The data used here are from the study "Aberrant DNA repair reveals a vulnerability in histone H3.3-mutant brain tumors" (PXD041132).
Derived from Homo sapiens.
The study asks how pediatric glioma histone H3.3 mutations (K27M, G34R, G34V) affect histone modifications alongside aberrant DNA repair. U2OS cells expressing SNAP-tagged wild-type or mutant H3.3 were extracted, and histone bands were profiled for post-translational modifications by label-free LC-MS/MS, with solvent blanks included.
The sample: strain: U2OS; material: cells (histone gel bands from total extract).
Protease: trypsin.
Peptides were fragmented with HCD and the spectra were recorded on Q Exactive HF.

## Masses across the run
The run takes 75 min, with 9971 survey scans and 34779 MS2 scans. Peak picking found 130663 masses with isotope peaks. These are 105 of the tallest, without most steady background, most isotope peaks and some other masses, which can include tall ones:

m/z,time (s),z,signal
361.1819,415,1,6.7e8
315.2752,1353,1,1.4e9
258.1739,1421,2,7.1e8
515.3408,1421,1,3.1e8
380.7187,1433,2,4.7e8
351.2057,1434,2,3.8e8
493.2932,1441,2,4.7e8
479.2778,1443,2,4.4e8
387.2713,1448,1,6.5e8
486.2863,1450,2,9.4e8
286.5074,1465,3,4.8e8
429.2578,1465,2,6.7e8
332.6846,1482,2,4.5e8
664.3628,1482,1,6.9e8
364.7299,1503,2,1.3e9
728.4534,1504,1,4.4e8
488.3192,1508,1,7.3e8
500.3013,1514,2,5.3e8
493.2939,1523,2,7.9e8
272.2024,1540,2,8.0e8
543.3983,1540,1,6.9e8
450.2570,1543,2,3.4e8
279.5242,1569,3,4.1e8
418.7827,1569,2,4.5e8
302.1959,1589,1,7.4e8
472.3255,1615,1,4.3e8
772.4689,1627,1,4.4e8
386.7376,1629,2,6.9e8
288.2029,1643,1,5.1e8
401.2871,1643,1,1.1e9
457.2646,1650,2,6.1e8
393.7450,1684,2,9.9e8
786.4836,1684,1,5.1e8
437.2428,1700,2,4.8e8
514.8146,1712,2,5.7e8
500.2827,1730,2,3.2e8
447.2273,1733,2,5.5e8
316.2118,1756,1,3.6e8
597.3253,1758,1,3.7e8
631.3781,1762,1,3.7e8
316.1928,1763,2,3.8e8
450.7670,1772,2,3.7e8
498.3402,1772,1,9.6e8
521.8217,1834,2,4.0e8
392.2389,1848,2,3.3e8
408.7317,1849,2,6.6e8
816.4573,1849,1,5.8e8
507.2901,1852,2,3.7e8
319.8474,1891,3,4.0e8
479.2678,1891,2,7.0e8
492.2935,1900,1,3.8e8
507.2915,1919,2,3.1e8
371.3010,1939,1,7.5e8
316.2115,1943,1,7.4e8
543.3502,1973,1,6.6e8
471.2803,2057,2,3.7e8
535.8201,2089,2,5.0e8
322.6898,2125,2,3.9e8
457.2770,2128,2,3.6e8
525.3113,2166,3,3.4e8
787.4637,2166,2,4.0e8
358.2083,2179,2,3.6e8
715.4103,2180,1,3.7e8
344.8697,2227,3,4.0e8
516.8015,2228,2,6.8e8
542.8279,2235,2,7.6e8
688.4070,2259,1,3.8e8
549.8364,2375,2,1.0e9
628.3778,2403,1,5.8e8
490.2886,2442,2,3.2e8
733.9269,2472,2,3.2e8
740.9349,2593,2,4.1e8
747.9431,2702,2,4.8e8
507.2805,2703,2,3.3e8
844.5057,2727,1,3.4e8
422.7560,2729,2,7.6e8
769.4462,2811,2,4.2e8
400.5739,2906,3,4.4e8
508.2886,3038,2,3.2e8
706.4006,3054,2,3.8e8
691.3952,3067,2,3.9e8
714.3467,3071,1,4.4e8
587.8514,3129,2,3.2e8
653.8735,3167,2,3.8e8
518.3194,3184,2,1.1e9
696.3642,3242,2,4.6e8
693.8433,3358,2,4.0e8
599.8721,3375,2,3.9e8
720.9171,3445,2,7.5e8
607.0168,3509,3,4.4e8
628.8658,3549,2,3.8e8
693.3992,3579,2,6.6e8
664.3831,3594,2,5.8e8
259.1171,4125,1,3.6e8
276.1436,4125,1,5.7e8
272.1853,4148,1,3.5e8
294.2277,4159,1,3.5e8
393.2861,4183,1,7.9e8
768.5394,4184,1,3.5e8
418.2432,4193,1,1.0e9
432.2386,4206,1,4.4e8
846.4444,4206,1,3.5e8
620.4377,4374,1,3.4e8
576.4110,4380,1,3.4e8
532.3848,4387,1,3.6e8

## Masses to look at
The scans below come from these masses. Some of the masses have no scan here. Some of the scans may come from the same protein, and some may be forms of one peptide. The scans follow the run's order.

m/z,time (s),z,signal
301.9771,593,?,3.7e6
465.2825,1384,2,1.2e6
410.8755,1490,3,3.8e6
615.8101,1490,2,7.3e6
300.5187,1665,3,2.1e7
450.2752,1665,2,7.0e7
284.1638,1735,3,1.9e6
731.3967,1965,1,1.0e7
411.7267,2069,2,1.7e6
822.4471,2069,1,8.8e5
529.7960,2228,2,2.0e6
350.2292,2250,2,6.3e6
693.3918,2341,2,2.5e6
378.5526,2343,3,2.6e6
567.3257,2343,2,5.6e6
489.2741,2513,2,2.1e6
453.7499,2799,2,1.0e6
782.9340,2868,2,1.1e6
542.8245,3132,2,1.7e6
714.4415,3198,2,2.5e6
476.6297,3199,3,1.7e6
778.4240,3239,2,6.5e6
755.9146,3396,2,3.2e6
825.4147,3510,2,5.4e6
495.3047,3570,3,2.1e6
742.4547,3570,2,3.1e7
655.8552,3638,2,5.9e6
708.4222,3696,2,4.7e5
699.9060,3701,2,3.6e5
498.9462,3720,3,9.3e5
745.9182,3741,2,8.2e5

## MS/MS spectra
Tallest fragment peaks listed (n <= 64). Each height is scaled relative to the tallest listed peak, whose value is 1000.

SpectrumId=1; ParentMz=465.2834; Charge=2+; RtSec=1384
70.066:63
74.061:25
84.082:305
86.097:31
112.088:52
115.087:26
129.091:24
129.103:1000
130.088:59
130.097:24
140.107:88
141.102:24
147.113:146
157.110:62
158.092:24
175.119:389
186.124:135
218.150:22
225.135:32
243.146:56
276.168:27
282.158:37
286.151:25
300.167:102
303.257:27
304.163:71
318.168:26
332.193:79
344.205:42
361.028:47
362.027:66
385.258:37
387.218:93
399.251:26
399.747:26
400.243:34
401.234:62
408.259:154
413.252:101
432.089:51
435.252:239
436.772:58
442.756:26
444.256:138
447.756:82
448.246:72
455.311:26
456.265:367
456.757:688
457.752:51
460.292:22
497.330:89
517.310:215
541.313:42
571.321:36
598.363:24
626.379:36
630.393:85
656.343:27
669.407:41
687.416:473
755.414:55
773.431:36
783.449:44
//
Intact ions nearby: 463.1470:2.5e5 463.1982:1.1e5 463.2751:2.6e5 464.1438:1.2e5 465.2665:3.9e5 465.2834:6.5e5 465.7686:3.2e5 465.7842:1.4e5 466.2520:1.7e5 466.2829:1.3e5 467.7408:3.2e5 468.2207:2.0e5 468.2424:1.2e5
Fragment ions: 147.113 is y(1) | 218.150 is y(2) | 332.193 is y(4) | 460.292 is y(5) | 517.310 is y(6) | 630.393 is y(7) | 687.416 is y(8) | 408.259 is y(9)++ | 436.772 is y(10)++ | 243.146 is b(3) | 300.167 is b(4) | 413.252 is b(5) | 598.363 is b(7) | 783.449 is b(10) | 129.103 is y(1)-H2O | 130.088 is y(1)-NH3 | 399.747 is y(9)-NH3++ | 225.135 is b(3)-H2O | 282.158 is b(4)-H2O | 385.258 is a(5) | 84.082 is imm K-NH3 | 86.097 is imm L/I
Possible sequences:
#1 GGKGLGKGGAK 90%
Source protein: Histone H4 (H4C1, P62805)

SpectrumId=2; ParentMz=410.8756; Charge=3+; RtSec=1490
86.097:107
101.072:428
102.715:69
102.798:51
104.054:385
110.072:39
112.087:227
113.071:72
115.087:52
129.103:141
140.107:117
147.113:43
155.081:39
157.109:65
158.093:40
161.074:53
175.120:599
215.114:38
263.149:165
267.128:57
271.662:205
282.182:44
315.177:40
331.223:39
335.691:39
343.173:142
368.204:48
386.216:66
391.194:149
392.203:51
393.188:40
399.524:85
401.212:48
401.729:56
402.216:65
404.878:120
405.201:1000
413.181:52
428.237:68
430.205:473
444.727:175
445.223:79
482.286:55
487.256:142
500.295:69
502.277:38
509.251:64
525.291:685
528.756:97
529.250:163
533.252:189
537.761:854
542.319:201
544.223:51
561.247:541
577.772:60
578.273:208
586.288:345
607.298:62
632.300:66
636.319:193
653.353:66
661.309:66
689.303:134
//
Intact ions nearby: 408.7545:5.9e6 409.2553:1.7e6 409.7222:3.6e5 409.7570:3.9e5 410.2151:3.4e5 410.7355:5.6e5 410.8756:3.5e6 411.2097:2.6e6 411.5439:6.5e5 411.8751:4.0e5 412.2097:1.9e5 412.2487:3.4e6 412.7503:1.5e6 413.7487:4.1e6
Fragment ions: 175.120 is y(1) | 331.223 is y(2) | 542.319 is y(4) | 271.662 is y(4)++ | 335.691 is y(5)++ | 401.212 is y(6)++ | 444.727 is y(7)++ | 509.251 is y(8)++ | 537.761 is y(9)++ | 343.173 is b(3) | 430.205 is b(4) | 561.247 is b(5) | 689.303 is b(6) | 528.756 is b(9)++ | 157.109 is y(1)-H2O | 158.093 is y(1)-NH3 | 428.237 is y(3)-NH3 | 525.291 is y(4)-NH3 | 263.149 is y(4)-NH3++ | 653.353 is y(5)-NH3 | 529.250 is y(9)-NH3++ | 413.181 is b(4)-NH3 | 544.223 is b(5)-NH3 | 315.177 is a(3) | 533.252 is a(5) | 661.309 is a(6) | 405.201 is p-NH3+++ | 368.204 is internal PNR | 101.072 is imm Q | 104.054 is imm M | 112.087 is imm R-NH3
Possible sequences:
#1 RGESMQPNRR 99%
Source protein: Eukaryotic translation initiation factor 3 subunit G (EIF3G, O75821)

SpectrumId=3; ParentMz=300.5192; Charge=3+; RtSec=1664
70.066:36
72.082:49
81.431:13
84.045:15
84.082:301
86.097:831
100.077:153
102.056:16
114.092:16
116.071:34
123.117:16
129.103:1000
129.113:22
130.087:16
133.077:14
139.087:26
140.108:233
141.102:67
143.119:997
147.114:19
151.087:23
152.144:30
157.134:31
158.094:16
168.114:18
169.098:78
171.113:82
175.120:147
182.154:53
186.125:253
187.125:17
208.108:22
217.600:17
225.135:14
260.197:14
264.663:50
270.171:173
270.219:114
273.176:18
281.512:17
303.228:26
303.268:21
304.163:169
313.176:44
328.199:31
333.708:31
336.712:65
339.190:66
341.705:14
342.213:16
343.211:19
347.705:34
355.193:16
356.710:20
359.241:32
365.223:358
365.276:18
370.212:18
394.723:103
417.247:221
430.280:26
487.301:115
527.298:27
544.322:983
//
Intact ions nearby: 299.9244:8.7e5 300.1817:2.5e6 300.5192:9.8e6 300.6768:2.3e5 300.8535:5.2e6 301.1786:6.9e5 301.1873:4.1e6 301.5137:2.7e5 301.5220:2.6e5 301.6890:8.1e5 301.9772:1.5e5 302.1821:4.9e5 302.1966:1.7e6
Fragment ions: 175.120 is y(1) | 359.241 is y(2) | 430.280 is y(3) | 487.301 is y(4) | 544.322 is y(5) | 336.712 is y(6)++ | 365.223 is y(7)++ | 281.512 is y(8)+++ | 171.113 is b(2) | 158.094 is y(1)-NH3 | 342.213 is y(2)-NH3 | 527.298 is y(5)-NH3 | 328.199 is y(6)-NH3++ | 356.710 is y(7)-NH3++ | 143.119 is a(2) | 186.125 is internal GK | 370.212 is internal GGAK(prop) | 84.082 is imm K-NH3 | 86.097 is imm L/I | 129.113 is imm R | 187.125 is internal GK iso1
Possible sequences:
#1 GLGKGGAK(prop)R 90%
Source protein: Histone H4 (H4C1, P62805)

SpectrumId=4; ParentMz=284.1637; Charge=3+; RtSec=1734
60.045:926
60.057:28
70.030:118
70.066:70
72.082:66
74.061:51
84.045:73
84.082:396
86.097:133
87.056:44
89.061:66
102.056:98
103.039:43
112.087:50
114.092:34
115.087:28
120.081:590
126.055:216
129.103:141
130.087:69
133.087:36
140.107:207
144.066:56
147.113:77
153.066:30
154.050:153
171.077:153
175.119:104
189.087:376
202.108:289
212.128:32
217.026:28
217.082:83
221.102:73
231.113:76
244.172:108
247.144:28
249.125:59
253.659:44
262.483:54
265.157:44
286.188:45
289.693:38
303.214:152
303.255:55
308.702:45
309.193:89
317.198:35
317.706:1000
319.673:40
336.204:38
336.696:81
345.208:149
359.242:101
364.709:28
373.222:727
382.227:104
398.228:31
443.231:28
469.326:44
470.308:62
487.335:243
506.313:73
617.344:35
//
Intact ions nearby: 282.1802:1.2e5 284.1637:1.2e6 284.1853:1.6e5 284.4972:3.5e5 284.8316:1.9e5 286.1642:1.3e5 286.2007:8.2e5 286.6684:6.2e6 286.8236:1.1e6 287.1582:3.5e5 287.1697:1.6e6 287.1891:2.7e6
Fragment ions: 147.113 is y(1) | 74.061 is y(1)++ | 487.335 is y(4) | 244.172 is y(4)++ | 317.706 is y(5)++ | 382.227 is y(6)++ | 217.082 is b(2) | 129.103 is y(1)-H2O | 130.087 is y(1)-NH3 | 469.326 is y(4)-H2O | 470.308 is y(4)-NH3 | 309.193 is y(5)-NH3++ | 373.222 is y(6)-H2O++ | 60.045 is a(1) | 189.087 is a(2) | 84.045 is imm E-H2O | 84.082 is imm K-NH3 | 86.097 is imm L/I | 102.056 is imm E | 112.087 is imm R-NH3 | 120.081 is imm F
Possible sequences:
#1 SEFIRAK 75%
Source protein: ARF GTPase-activating protein GIT1 (GIT1, Q9Y2X7), if the peptide is right

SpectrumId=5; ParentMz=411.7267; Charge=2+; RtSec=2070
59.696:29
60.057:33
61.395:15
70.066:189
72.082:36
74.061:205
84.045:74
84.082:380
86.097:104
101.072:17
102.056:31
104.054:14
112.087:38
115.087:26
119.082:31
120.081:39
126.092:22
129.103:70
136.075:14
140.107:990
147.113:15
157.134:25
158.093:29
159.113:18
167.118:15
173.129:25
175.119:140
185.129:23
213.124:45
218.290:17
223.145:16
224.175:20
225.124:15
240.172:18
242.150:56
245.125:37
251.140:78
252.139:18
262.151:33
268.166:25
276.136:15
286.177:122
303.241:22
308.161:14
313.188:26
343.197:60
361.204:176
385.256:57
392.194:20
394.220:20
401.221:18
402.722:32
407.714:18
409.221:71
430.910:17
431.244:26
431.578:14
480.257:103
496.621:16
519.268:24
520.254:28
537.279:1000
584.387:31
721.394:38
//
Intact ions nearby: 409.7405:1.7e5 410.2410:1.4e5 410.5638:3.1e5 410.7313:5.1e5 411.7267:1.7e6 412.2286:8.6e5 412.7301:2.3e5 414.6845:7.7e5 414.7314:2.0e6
Fragment ions: 175.119 is y(1) | 262.151 is y(2) | 409.221 is y(3) | 480.257 is y(4) | 537.279 is y(5) | 721.394 is y(6) | 361.204 is y(6)++ | 286.177 is b(2) | 343.197 is b(3) | 158.093 is y(1)-NH3 | 245.125 is y(2)-NH3 | 392.194 is y(3)-NH3 | 519.268 is y(5)-H2O | 520.254 is y(5)-NH3 | 268.166 is b(2)-H2O | 74.061 is a(1) | 402.722 is p-H2O++ | 242.150 is internal K(prop)G | 276.136 is internal GAF | 313.188 is internal K(prop)GA | 112.087 is imm R-NH3 | 120.081 is imm F
Possible sequences:
#1 TK(prop)GAFSR 90%
Source protein: 2,4-dienoyl-CoA reductase [(3E)-enoyl-CoA-producing], mitochondrial (DECR1, Q16698)

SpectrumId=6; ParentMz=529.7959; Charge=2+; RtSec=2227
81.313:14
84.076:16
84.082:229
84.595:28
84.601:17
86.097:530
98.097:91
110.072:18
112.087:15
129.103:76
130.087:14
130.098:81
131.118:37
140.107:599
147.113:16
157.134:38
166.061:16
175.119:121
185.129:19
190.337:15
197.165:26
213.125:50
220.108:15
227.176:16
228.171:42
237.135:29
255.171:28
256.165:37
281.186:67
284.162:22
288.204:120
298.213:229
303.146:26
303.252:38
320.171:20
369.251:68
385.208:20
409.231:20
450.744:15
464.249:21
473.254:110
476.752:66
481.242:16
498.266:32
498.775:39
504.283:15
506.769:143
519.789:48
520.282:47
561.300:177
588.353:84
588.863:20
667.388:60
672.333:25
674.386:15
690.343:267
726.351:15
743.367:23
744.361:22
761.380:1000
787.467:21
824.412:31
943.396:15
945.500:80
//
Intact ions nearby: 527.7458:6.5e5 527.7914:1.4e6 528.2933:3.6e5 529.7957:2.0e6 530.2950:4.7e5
Fragment ions: 175.119 is y(1) | 288.204 is y(2) | 504.283 is y(4) | 561.300 is y(5) | 690.343 is y(6) | 761.380 is y(7) | 945.500 is y(8) | 473.254 is y(8)++ | 298.213 is b(2) | 369.251 is b(3) | 672.333 is y(6)-H2O | 743.367 is y(7)-H2O | 744.361 is y(7)-NH3 | 464.249 is y(8)-H2O++ | 281.186 is b(2)-NH3 | 228.171 is internal K(prop)A-CO | 256.165 is internal K(prop)A | 385.208 is internal K(prop)AE | 86.097 is imm L/I | 112.087 is imm R-NH3
Possible sequences:
#1 LK(prop)AEGSEIR 90%
Source protein: Protein disulfide-isomerase (P4HB, P07237)

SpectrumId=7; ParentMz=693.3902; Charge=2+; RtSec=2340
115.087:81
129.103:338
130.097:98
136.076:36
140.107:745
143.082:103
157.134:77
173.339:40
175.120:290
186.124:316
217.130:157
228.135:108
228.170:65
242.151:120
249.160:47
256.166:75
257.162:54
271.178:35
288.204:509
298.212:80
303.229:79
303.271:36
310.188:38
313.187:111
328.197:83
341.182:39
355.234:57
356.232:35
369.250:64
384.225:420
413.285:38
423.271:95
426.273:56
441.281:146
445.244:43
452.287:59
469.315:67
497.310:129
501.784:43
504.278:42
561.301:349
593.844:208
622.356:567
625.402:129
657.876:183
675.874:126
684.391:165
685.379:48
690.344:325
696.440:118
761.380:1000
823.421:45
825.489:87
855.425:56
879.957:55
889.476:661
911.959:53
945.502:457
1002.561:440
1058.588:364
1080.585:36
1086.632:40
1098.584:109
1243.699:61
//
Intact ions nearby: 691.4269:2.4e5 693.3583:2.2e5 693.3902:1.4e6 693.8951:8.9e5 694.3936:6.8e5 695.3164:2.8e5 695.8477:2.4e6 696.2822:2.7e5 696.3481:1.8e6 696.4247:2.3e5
Fragment ions: 175.120 is y(1) | 288.204 is y(2) | 504.278 is y(4) | 561.301 is y(5) | 690.344 is y(6) | 761.380 is y(7) | 889.476 is y(8) | 445.244 is y(8)++ | 1002.561 is y(9) | 501.784 is y(9)++ | 593.844 is y(10)++ | 1243.699 is y(11) | 622.356 is y(11)++ | 657.876 is y(12)++ | 143.082 is b(2) | 384.225 is b(4) | 497.310 is b(5) | 625.402 is b(6) | 696.440 is b(7) | 825.489 is b(8) | 1098.584 is b(11) | 271.178 is y(2)-NH3 | 115.087 is a(2) | 356.232 is a(4) | 469.315 is a(5) | 684.391 is p-H2O++ | 242.151 is internal GK(prop) | 298.212 is internal K(prop)L | 313.187 is internal AGK(prop) | 355.234 is internal GK(prop)L | 426.273 is internal AGK(prop)L
Possible sequences:
#1 AAGK(prop)LKAEGSEIR 45%
#2 AAGKLK(prop)AEGSEIR 40%
These differ only in where the modification sits.
Source protein: Protein disulfide-isomerase (P4HB, P07237)

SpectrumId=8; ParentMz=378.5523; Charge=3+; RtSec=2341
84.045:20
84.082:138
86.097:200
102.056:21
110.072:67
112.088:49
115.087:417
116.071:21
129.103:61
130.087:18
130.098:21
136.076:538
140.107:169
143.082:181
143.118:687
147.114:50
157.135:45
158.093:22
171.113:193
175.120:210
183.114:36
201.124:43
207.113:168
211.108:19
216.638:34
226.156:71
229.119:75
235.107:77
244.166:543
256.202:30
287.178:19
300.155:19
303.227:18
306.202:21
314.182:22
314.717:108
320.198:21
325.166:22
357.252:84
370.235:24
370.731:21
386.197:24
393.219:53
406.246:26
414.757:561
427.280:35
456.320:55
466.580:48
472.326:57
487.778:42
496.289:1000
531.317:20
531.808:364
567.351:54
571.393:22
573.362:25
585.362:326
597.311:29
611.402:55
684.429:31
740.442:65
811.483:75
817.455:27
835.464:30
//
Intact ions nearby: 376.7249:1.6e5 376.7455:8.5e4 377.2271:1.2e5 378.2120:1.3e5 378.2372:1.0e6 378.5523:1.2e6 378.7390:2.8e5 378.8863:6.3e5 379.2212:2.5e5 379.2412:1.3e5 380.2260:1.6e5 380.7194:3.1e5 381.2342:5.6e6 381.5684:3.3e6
Fragment ions: 175.120 is y(1) | 314.717 is y(4)++ | 414.757 is y(6)++ | 496.289 is y(7)++ | 531.808 is y(8)++ | 143.082 is b(2) | 158.093 is y(1)-NH3 | 427.280 is y(3)-NH3 | 611.402 is y(4)-NH3 | 306.202 is y(4)-NH3++ | 740.442 is y(5)-NH3 | 370.235 is y(5)-H2O++ | 811.483 is y(6)-NH3 | 406.246 is y(6)-NH3++ | 487.778 is y(7)-NH3++ | 393.219 is b(7)-H2O++ | 115.087 is a(2) | 207.113 is internal AY-CO | 235.107 is internal AY | 84.045 is imm E-H2O | 86.097 is imm L/I | 102.056 is imm E | 112.088 is imm R-NH3 | 136.076 is imm Y
Possible sequences:
#1 AAYAEK(prop)LRR 90%
Source protein: Glycerol-3-phosphate phosphatase (PGP, A6NDG6)

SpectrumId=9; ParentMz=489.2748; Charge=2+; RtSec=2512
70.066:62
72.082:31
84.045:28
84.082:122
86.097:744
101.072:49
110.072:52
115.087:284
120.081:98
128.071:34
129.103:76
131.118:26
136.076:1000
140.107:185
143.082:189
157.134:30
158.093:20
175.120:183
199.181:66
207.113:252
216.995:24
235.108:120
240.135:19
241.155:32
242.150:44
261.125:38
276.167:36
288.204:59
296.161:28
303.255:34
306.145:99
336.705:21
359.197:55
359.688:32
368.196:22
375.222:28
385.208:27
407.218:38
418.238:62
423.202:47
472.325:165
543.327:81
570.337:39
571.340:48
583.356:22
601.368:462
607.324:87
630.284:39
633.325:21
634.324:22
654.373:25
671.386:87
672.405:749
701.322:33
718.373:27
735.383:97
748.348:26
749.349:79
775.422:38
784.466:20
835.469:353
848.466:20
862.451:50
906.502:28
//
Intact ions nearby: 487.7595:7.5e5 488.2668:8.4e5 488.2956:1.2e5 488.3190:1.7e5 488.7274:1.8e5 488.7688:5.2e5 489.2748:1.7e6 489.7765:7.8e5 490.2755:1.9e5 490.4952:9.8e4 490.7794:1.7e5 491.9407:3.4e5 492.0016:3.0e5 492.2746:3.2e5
Compared with scan 8, this peptide measures about 156.10 Da lighter. Recurring here: scan 8's b(2) and y(1). Shifted by that mass, divided by the ion's charge: that scan's y(6)++ to 336.705 (y(5)++ here), y(7)++ to 418.238 (y(6)++ here).
Fragment ions: 175.120 is y(1) | 288.204 is y(2) | 472.325 is y(3) | 601.368 is y(4) | 672.405 is y(5) | 336.705 is y(5)++ | 835.469 is y(6) | 418.238 is y(6)++ | 906.502 is y(7) | 143.082 is b(2) | 306.145 is b(3) | 158.093 is y(1)-NH3 | 583.356 is y(4)-H2O | 115.087 is a(2) | 207.113 is internal AY-CO | 235.108 is internal AY | 385.208 is internal AEK(prop) | 84.045 is imm E-H2O | 86.097 is imm L/I | 136.076 is imm Y
Possible sequences:
#1 AAYAEK(prop)LR 90%
Source protein: Glycerol-3-phosphate phosphatase (PGP, A6NDG6)

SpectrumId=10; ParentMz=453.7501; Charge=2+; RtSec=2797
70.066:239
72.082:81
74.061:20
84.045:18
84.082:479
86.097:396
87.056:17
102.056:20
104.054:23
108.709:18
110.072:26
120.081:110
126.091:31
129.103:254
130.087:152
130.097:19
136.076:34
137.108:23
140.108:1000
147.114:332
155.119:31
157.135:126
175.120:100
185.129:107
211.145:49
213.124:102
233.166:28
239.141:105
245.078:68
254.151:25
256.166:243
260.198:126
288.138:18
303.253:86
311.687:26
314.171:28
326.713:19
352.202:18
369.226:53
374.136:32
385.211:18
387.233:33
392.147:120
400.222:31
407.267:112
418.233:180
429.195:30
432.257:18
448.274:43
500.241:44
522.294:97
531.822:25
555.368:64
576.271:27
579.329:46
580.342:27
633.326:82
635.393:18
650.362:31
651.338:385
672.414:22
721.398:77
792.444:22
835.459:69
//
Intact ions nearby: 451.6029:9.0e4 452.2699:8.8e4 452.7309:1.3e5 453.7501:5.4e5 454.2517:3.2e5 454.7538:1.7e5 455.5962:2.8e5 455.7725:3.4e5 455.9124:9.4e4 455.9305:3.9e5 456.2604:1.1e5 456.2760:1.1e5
Fragment ions: 147.114 is y(1) | 260.198 is y(2) | 407.267 is y(3) | 522.294 is y(4) | 651.338 is y(5) | 835.459 is y(6) | 418.233 is y(6)++ | 256.166 is b(2) | 385.211 is b(3) | 500.241 is b(4) | 129.103 is y(1)-H2O | 130.087 is y(1)-NH3 | 633.326 is y(5)-H2O | 239.141 is b(2)-NH3 | 374.136 is internal EDF-H2O | 392.147 is internal EDF | 576.271 is internal K(prop)EDF | 84.045 is imm E-H2O | 84.082 is imm K-NH3 | 86.097 is imm L/I | 102.056 is imm E | 120.081 is imm F
Possible sequences:
#1 AK(prop)EDFLK 90%
Source protein: cAMP-dependent protein kinase catalytic subunit alpha (PRKACA, P17612) (or a close relative)

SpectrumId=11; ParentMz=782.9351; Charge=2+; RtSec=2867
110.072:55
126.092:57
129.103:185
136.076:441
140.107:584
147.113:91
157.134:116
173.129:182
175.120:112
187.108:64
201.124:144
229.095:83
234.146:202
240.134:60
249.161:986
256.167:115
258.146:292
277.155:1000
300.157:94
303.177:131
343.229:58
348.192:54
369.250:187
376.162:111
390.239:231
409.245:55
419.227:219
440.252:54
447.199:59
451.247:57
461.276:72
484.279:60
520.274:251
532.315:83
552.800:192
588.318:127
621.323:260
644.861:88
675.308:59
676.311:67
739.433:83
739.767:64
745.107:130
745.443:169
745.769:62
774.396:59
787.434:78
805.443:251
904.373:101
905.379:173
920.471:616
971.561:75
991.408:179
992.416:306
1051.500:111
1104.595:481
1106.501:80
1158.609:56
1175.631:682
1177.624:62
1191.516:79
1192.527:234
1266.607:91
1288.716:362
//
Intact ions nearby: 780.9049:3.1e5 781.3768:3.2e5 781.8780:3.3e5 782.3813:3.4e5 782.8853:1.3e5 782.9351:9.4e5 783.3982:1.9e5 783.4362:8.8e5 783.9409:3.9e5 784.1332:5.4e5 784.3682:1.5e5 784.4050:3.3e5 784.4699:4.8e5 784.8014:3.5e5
Fragment ions: 147.113 is y(1) | 234.146 is y(2) | 419.227 is y(4) | 520.274 is y(5) | 621.323 is y(6) | 805.443 is y(7) | 920.471 is y(8) | 1104.595 is y(9) | 552.800 is y(9)++ | 1175.631 is y(10) | 588.318 is y(10)++ | 1288.716 is y(11) | 644.861 is y(11)++ | 277.155 is b(2) | 390.239 is b(3) | 461.276 is b(4) | 129.103 is y(1)-H2O | 787.434 is y(7)-H2O | 1158.609 is y(10)-NH3 | 249.161 is a(2) | 256.167 is internal AK(prop) | 300.157 is internal K(prop)D | 348.192 is internal YLA | 369.250 is internal LAK(prop) | 484.279 is internal K(prop)DK(prop) | 532.315 is internal YLAK(prop) | 136.076 is imm Y
Possible sequences:
#1 IYLAK(prop)DK(prop)TTGQSK 90%
Source protein: Eukaryotic translation initiation factor 3 subunit G (EIF3G, O75821)

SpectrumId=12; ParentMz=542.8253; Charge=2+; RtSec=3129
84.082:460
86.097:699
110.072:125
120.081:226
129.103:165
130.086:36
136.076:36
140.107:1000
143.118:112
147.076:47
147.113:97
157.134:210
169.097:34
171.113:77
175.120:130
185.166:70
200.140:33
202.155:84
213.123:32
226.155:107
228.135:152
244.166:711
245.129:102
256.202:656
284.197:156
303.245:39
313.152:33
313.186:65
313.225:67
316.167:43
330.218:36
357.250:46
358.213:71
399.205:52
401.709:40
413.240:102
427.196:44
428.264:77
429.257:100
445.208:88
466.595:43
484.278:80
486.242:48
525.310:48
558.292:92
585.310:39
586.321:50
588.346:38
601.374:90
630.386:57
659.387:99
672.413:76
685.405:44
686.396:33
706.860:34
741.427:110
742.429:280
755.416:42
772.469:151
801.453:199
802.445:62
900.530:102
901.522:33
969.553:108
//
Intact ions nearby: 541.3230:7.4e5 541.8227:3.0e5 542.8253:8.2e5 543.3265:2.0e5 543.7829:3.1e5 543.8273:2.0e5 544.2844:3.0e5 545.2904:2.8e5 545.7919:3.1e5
Fragment ions: 147.113 is y(1) | 244.166 is y(2) | 357.250 is y(3) | 601.374 is y(5) | 672.413 is y(6) | 801.453 is y(7) | 900.530 is y(8) | 284.197 is b(2) | 413.240 is b(3) | 484.278 is b(4) | 129.103 is y(1)-H2O | 130.086 is y(1)-NH3 | 226.155 is y(2)-H2O | 157.134 is a(1) | 256.202 is a(2) | 169.097 is internal AP | 245.129 is internal PF | 316.167 is internal APF | 358.213 is internal PFI | 445.208 is internal EAPF | 84.082 is imm K-NH3 | 86.097 is imm L/I | 120.081 is imm F
Possible sequences:
#1 K(prop)VEAPFIPK 90%
Source protein: cAMP-dependent protein kinase catalytic subunit alpha (PRKACA, P17612) (or a close relative)

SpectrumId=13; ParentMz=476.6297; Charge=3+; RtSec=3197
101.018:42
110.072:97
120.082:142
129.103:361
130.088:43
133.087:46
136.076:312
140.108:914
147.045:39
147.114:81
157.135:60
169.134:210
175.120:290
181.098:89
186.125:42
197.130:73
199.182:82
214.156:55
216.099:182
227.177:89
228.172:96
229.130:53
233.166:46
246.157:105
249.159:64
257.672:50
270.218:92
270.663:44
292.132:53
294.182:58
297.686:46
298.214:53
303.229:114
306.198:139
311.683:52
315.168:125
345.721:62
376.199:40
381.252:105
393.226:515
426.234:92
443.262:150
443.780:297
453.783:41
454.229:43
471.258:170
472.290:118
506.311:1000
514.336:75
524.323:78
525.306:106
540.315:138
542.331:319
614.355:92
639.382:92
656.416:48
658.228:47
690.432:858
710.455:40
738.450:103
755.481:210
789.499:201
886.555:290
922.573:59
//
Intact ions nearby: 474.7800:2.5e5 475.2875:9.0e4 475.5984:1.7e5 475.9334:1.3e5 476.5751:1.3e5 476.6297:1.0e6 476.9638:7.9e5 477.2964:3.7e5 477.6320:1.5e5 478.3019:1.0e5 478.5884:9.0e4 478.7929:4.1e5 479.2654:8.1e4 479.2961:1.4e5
Fragment ions: 175.120 is y(1) | 246.157 is y(2) | 393.226 is y(3) | 506.311 is y(4) | 690.432 is y(5) | 345.721 is y(5)++ | 789.499 is y(6) | 886.555 is y(7) | 443.780 is y(7)++ | 228.172 is b(2) | 443.262 is b(4) | 542.331 is b(5) | 639.382 is b(6) | 738.450 is b(7) | 922.573 is b(8) | 229.130 is y(2)-NH3 | 376.199 is y(3)-NH3 | 426.234 is b(4)-NH3 | 524.323 is b(5)-H2O | 525.306 is b(5)-NH3 | 311.683 is b(6)-NH3++ | 514.336 is a(5) | 710.455 is a(7) | 169.134 is internal VP-CO | 197.130 is internal VP | 216.099 is internal TN | 270.218 is internal K(prop)L-CO | 298.214 is internal K(prop)L | 315.168 is internal TNV | 381.252 is internal PVK(prop) | 120.082 is imm F
Possible sequences:
#1 VKTNVPVK(prop)LFAR 90%
Source protein: RNA-binding protein Raly (RALY, Q9UKM9)

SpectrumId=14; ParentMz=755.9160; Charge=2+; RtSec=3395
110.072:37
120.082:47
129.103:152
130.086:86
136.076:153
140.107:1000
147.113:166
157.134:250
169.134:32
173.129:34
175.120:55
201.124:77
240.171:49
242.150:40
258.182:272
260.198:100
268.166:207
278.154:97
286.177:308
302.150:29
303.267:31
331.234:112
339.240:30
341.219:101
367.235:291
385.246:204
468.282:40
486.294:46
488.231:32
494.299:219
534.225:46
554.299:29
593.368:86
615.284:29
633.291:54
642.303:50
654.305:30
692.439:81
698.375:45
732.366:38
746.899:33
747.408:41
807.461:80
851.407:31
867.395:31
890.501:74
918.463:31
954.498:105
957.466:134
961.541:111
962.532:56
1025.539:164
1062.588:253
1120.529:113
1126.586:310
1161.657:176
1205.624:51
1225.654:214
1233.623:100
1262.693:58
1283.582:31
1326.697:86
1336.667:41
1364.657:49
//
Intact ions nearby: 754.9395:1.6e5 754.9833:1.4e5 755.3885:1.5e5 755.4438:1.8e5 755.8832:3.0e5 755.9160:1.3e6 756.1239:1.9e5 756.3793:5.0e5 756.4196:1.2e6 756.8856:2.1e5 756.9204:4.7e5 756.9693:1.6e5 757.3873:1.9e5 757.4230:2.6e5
Fragment ions: 147.113 is y(1) | 260.198 is y(2) | 331.234 is y(3) | 494.299 is y(4) | 593.368 is y(5) | 692.439 is y(6) | 807.461 is y(7) | 954.498 is y(8) | 1025.539 is y(9) | 1126.586 is y(10) | 1225.654 is y(11) | 1326.697 is y(12) | 286.177 is b(2) | 385.246 is b(3) | 486.294 is b(4) | 918.463 is b(8) | 129.103 is y(1)-H2O | 130.086 is y(1)-NH3 | 890.501 is y(8)-CH4SO | 961.541 is y(9)-CH4SO | 1062.588 is y(10)-CH4SO | 1161.657 is y(11)-CH4SO | 268.166 is b(2)-H2O | 367.235 is b(3)-H2O | 468.282 is b(4)-H2O | 1233.623 is b(11)-H2O | 157.134 is a(1) | 258.182 is a(2) | 747.408 is p-NH3++ | 173.129 is internal TV-CO | 201.124 is internal TV | 136.076 is imm Y
Possible sequences:
#1 K(prop)TVTAM(ox)DVVYALK 90%
Source protein: Histone H4 (H4C1, P62805)

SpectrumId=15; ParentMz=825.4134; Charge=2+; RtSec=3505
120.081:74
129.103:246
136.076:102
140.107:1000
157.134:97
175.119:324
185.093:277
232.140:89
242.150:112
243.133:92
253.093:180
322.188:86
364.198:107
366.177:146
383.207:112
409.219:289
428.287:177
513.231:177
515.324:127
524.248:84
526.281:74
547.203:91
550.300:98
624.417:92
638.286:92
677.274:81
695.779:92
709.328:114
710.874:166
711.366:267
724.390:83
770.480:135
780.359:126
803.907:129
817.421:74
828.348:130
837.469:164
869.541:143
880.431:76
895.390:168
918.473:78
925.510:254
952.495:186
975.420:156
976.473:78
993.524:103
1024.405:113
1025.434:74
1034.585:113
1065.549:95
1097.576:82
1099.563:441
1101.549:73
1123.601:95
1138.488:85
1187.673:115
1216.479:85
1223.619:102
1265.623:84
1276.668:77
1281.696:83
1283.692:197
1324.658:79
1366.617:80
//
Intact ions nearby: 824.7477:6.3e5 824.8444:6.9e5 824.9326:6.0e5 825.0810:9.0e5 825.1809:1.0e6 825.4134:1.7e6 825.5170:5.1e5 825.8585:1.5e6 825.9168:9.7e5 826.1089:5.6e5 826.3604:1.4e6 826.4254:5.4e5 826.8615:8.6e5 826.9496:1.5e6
Fragment ions: 175.119 is y(1) | 232.140 is y(2) | 918.473 is y(7) | 1065.549 is y(8) | 1223.619 is y(10) | 1324.658 is y(11) | 711.366 is y(12)++ | 120.081 is imm F
Possible sequences:
#1 LDPTGTFEK(prop)EMIGR 35%
Source protein: 2,4-dienoyl-CoA reductase [(3E)-enoyl-CoA-producing], mitochondrial (DECR1, Q16698), if the peptide is right

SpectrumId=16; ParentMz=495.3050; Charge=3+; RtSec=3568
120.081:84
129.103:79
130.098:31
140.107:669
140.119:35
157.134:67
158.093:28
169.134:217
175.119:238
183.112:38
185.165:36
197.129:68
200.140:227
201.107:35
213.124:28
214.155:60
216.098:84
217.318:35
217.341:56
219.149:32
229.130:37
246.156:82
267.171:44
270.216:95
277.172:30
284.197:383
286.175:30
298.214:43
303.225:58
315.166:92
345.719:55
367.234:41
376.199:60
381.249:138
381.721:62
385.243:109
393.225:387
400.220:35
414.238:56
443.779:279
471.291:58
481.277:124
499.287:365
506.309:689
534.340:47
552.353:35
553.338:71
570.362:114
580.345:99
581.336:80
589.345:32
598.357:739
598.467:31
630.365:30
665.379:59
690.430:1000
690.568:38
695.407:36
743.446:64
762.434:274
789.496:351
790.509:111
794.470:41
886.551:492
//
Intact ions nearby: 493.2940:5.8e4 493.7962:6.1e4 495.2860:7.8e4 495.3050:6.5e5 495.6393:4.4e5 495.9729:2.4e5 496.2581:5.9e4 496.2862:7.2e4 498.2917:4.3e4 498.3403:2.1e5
Against scan 13, this peptide measures about 56.03 Da heavier. Shared peaks include that scan's y(2), y(3), y(4), y(5), y(5)++, y(6), y(7) and y(7)++. Moved by the same mass: that scan's b(2) to 284.197, b(4) to 499.287, b(5) to 598.357, b(6) to 695.407, b(7) to 794.470.
Fragment ions: 175.119 is y(1) | 246.156 is y(2) | 393.225 is y(3) | 506.309 is y(4) | 690.430 is y(5) | 345.719 is y(5)++ | 789.496 is y(6) | 886.551 is y(7) | 443.779 is y(7)++ | 284.197 is b(2) | 385.243 is b(3) | 499.287 is b(4) | 598.357 is b(5) | 695.407 is b(6) | 794.470 is b(7) | 158.093 is y(1)-NH3 | 229.130 is y(2)-NH3 | 376.199 is y(3)-NH3 | 267.171 is b(2)-NH3 | 367.234 is b(3)-H2O | 481.277 is b(4)-H2O | 580.345 is b(5)-H2O | 471.291 is a(4) | 570.362 is a(5) | 169.134 is internal VP-CO | 197.129 is internal VP | 216.098 is internal TN | 270.216 is internal K(prop)L-CO | 286.175 is internal K(prop)T | 298.214 is internal K(prop)L | 315.166 is internal TNV | 381.249 is internal PVK(prop) | 400.220 is internal K(prop)TN | 120.081 is imm F
Possible sequences:
#1 VK(prop)TNVPVK(prop)LFAR 85%
Source protein: RNA-binding protein Raly (RALY, Q9UKM9)

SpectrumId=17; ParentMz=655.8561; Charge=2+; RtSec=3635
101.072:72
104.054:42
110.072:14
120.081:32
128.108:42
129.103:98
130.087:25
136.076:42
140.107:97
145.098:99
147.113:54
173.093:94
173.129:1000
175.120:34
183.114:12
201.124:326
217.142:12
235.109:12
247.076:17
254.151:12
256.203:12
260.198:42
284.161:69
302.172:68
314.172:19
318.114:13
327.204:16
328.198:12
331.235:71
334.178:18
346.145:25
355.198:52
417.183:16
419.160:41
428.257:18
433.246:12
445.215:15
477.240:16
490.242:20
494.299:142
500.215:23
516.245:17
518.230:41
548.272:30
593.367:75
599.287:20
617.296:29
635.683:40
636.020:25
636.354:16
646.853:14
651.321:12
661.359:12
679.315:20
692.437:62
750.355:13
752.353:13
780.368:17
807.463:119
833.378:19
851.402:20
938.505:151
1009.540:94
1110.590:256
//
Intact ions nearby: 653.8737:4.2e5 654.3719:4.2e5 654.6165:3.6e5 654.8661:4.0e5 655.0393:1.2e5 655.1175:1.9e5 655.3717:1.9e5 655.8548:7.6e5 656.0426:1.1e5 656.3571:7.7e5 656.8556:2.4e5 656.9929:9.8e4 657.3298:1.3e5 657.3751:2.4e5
Against scan 14, the neutral mass is about 200.12 Da lighter. Recurring here: that scan's y(1), y(2), y(3), y(4), y(5), y(6) and y(7).
Fragment ions: 147.113 is y(1) | 260.198 is y(2) | 331.235 is y(3) | 494.299 is y(4) | 593.367 is y(5) | 692.437 is y(6) | 807.463 is y(7) | 938.505 is y(8) | 1009.540 is y(9) | 1110.590 is y(10) | 201.124 is b(2) | 302.172 is b(3) | 129.103 is y(1)-H2O | 130.087 is y(1)-NH3 | 183.114 is b(2)-H2O | 284.161 is b(3)-H2O | 355.198 is b(4)-H2O | 173.129 is a(2) | 646.853 is p-H2O++ | 145.098 is internal TA-CO | 173.093 is internal TA | 235.109 is internal YA | 247.076 is internal MD | 314.172 is internal DVV | 318.114 is internal AMD | 334.178 is internal VYA | 346.145 is internal MDV | 417.183 is internal AMDV | 419.160 is internal TAMD | 433.246 is internal VVYA | 445.215 is internal MDVV | 104.054 is imm M | 136.076 is imm Y
Possible sequences:
#1 TVTAMDVVYALK 99%
Source protein: Histone H4 (H4C1, P62805)

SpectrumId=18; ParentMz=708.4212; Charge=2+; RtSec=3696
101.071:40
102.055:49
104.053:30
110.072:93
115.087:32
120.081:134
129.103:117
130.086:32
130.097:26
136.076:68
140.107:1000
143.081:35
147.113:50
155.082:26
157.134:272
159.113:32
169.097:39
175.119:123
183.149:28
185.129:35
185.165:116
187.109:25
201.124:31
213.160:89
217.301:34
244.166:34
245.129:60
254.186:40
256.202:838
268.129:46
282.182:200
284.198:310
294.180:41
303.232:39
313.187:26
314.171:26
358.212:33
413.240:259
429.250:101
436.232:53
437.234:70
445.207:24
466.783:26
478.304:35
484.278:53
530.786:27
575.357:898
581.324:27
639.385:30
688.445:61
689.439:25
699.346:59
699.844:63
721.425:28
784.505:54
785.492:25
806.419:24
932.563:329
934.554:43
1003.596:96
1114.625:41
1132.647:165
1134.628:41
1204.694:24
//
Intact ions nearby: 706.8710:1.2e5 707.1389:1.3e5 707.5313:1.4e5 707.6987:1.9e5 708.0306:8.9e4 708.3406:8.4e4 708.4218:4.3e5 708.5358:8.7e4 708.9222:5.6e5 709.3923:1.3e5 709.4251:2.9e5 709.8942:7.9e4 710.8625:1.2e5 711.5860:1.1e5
Compared with scan 12, this peptide measures about 331.19 Da heavier. Recurring here: that scan's b(2), b(3), b(4) and y(1). Shifted by that mass: that scan's y(2) to 575.357 (y(4) here), y(3) to 688.445 (y(5) here), y(5) to 932.563 (y(7) here), y(6) to 1003.596 (y(8) here), y(7) to 1132.647 (y(9) here).
Fragment ions: 147.113 is y(1) | 294.180 is y(2) | 478.304 is y(3) | 575.357 is y(4) | 688.445 is y(5) | 932.563 is y(7) | 466.783 is y(7)++ | 1003.596 is y(8) | 1132.647 is y(9) | 284.198 is b(2) | 413.240 is b(3) | 484.278 is b(4) | 581.324 is b(5) | 129.103 is y(1)-H2O | 130.086 is y(1)-NH3 | 1114.625 is y(9)-H2O | 157.134 is a(1) | 256.202 is a(2) | 169.097 is internal AP | 245.129 is internal PF | 254.186 is internal PK(prop)-CO | 282.182 is internal PK(prop) | 358.212 is internal PFI | 429.250 is internal PK(prop)F | 445.207 is internal EAPF | 639.385 is internal PFIPK(prop) | 102.055 is imm E | 120.081 is imm F
Possible sequences:
#1 K(prop)VEAPFIPK(prop)FK 90%
Source protein: cAMP-dependent protein kinase catalytic subunit alpha (PRKACA, P17612)

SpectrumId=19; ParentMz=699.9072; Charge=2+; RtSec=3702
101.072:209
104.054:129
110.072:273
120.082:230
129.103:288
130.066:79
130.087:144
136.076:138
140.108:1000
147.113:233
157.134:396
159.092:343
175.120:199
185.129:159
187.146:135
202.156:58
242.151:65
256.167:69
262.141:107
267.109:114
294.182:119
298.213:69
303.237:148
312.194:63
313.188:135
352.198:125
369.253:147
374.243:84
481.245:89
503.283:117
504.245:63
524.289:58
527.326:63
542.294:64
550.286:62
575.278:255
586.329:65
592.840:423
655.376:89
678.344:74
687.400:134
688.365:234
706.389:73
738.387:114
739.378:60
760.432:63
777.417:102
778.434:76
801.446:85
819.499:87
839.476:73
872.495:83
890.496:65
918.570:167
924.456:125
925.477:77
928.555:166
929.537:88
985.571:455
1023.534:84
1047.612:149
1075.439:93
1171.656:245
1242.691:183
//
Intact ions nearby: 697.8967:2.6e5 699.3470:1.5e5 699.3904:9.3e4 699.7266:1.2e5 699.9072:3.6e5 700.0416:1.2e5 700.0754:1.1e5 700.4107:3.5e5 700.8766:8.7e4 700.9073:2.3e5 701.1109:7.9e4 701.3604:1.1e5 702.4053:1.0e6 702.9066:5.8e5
Fragment ions: 147.113 is y(1) | 294.182 is y(2) | 819.499 is y(6) | 918.570 is y(7) | 1047.612 is y(8) | 592.840 is y(9)++ | 352.198 is b(3) | 481.245 is b(4) | 129.103 is y(1)-H2O | 130.087 is y(1)-NH3 | 187.146 is a(2) | 110.072 is imm H | 120.082 is imm F
Possible sequences:
#1 TLHEVLEK(prop)VFK 85%
Source protein: Maturin (MTURN, Q8N3F0)

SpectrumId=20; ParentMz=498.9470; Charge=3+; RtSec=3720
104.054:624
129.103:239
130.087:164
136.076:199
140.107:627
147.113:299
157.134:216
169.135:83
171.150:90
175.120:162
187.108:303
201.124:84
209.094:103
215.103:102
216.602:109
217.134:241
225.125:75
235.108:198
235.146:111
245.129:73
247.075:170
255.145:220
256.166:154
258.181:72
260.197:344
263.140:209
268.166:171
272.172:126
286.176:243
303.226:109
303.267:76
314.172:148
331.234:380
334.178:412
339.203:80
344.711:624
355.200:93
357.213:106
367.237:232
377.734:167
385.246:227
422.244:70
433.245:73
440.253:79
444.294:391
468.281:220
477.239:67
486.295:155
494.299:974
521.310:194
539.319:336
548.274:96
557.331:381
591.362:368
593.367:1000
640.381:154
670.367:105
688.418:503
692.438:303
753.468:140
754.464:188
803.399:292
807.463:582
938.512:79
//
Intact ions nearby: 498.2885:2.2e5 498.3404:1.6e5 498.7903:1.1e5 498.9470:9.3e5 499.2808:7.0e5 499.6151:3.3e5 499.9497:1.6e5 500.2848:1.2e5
Fragment ions: 147.113 is y(1) | 260.197 is y(2) | 331.234 is y(3) | 494.299 is y(4) | 593.367 is y(5) | 692.438 is y(6) | 807.463 is y(7) | 938.512 is y(8) | 286.176 is b(2) | 385.246 is b(3) | 486.295 is b(4) | 557.331 is b(5) | 803.399 is b(7) | 129.103 is y(1)-H2O | 130.087 is y(1)-NH3 | 268.166 is b(2)-H2O | 367.237 is b(3)-H2O | 468.281 is b(4)-H2O | 539.319 is b(5)-H2O | 670.367 is b(6)-H2O | 157.134 is a(1) | 258.181 is a(2) | 187.108 is internal DV-CO | 201.124 is internal TV | 215.103 is internal DV | 235.108 is internal YA | 235.146 is internal VY-CO | 247.075 is internal MD | 263.140 is internal VY | 314.172 is internal DVV | 334.178 is internal VYA | 433.245 is internal VVYA | 477.239 is internal DVVY | 104.054 is imm M | 136.076 is imm Y
Possible sequences:
#1 K(prop)TVTAMDVVYALK 45%
#2 (prop)-KTVTAMDVVYALK 45%
These differ only in where the modification sits.
Source protein: Histone H4 (H4C1, P62805)

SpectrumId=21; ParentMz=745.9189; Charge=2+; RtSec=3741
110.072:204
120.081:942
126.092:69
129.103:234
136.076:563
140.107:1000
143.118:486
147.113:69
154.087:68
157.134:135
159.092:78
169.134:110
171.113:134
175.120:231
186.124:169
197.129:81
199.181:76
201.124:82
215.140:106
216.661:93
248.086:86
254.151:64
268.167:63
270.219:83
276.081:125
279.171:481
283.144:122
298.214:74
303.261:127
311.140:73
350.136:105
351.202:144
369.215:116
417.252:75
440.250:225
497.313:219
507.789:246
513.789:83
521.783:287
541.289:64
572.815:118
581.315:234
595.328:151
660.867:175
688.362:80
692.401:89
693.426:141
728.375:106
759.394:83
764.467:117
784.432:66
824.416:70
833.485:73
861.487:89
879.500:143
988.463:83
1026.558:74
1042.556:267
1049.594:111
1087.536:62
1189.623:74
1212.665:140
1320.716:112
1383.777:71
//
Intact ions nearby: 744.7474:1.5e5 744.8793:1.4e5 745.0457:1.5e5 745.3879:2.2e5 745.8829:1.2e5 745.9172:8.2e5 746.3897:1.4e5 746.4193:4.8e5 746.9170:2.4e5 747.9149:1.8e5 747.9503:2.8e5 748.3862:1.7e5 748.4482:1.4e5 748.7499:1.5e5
Fragment ions: 279.171 is y(2) | 824.416 is y(7) | 1320.716 is y(11) | 660.867 is y(11)++ | 171.113 is b(2) | 268.167 is b(3) | 764.467 is b(7) | 1049.594 is b(10) | 1212.665 is b(11) | 143.118 is a(2) | 350.136 is internal ADY | 351.202 is internal PSK(prop)-H2O | 369.215 is internal PSK(prop) | 497.313 is internal PSK(prop)K | 693.426 is internal PSK(prop)KPV | 120.081 is imm F | 136.076 is imm Y
Possible sequences:
#1 GIPSK(prop)KPVADYFL 65%
#2 GIPSKK(prop)PVADYFL 25%
These differ only in where the modification sits.
Source protein: Serine/threonine-protein phosphatase 4 catalytic subunit (PPP4C, P60510)

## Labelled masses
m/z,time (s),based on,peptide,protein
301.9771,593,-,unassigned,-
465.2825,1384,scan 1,GGKGLGKGGAK,H4C1
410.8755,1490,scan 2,RGESMQPNRR,EIF3G
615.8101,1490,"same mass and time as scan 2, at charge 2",RGESMQPNRR,EIF3G
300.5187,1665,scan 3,GLGKGGAK(prop)R,H4C1
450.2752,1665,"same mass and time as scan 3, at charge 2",GLGKGGAK(prop)R,H4C1
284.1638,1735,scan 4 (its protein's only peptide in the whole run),SEFIRAK (uncertain),"GIT1, if the peptide is right (rests on one peptide)"
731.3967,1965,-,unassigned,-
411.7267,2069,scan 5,TK(prop)GAFSR,DECR1
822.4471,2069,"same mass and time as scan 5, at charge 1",TK(prop)GAFSR,DECR1
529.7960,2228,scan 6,LK(prop)AEGSEIR,P4HB
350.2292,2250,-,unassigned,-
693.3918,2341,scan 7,AAGK(prop)LKAEGSEIR (site uncertain),P4HB
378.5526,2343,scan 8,AAYAEK(prop)LRR,PGP
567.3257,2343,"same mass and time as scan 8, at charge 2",AAYAEK(prop)LRR,PGP
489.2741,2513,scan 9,AAYAEK(prop)LR,PGP
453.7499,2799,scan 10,AK(prop)EDFLK,PRKACA (or a close relative)
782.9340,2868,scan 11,IYLAK(prop)DK(prop)TTGQSK,EIF3G
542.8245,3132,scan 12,K(prop)VEAPFIPK,PRKACA (or a close relative)
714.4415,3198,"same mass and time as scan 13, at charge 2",VKTNVPVK(prop)LFAR,RALY
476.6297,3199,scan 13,VKTNVPVK(prop)LFAR,RALY
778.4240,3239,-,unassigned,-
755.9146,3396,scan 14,K(prop)TVTAM(ox)DVVYALK,H4C1
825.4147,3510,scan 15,LDPTGTFEK(prop)EMIGR (only a guess),"DECR1, if the peptide is right"
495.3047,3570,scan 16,VK(prop)TNVPVK(prop)LFAR,RALY
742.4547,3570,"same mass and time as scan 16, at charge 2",VK(prop)TNVPVK(prop)LFAR,RALY
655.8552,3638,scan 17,TVTAMDVVYALK,H4C1
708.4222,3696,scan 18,K(prop)VEAPFIPK(prop)FK,PRKACA
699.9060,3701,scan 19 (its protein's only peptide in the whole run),TLHEVLEK(prop)VFK,MTURN (rests on one peptide)
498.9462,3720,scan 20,K(prop)TVTAMDVVYALK (site uncertain),H4C1
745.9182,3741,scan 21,GIPSK(prop)KPVADYFL (site uncertain),PPP4C

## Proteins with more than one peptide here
- Scans 1, 3, 14, 17 and 20: 4 peptides of Histone H4 (H4C1, P62805). These scans cover residues 7-18 and 80-92 of its 103 residues.
- Scans 2 and 11: 2 peptides of Eukaryotic translation initiation factor 3 subunit G (EIF3G, O75821). These scans cover residues 225-234 and 268-280 of its 320 residues.
- Scans 6 and 7: 2 peptides of Protein disulfide-isomerase (P4HB, P07237). These scans cover residues 66-78 of its 508 residues.
- Scans 8 and 9: 2 peptides of Glycerol-3-phosphate phosphatase (PGP, A6NDG6). These scans cover residues 75-83 of its 321 residues.
- Scans 10, 12 and 18: 3 peptides of cAMP-dependent protein kinase catalytic subunit alpha (PRKACA, P17612). These scans cover residues 23-29 and 310-320 of its 351 residues. 2 of the peptides could also come from a close relative.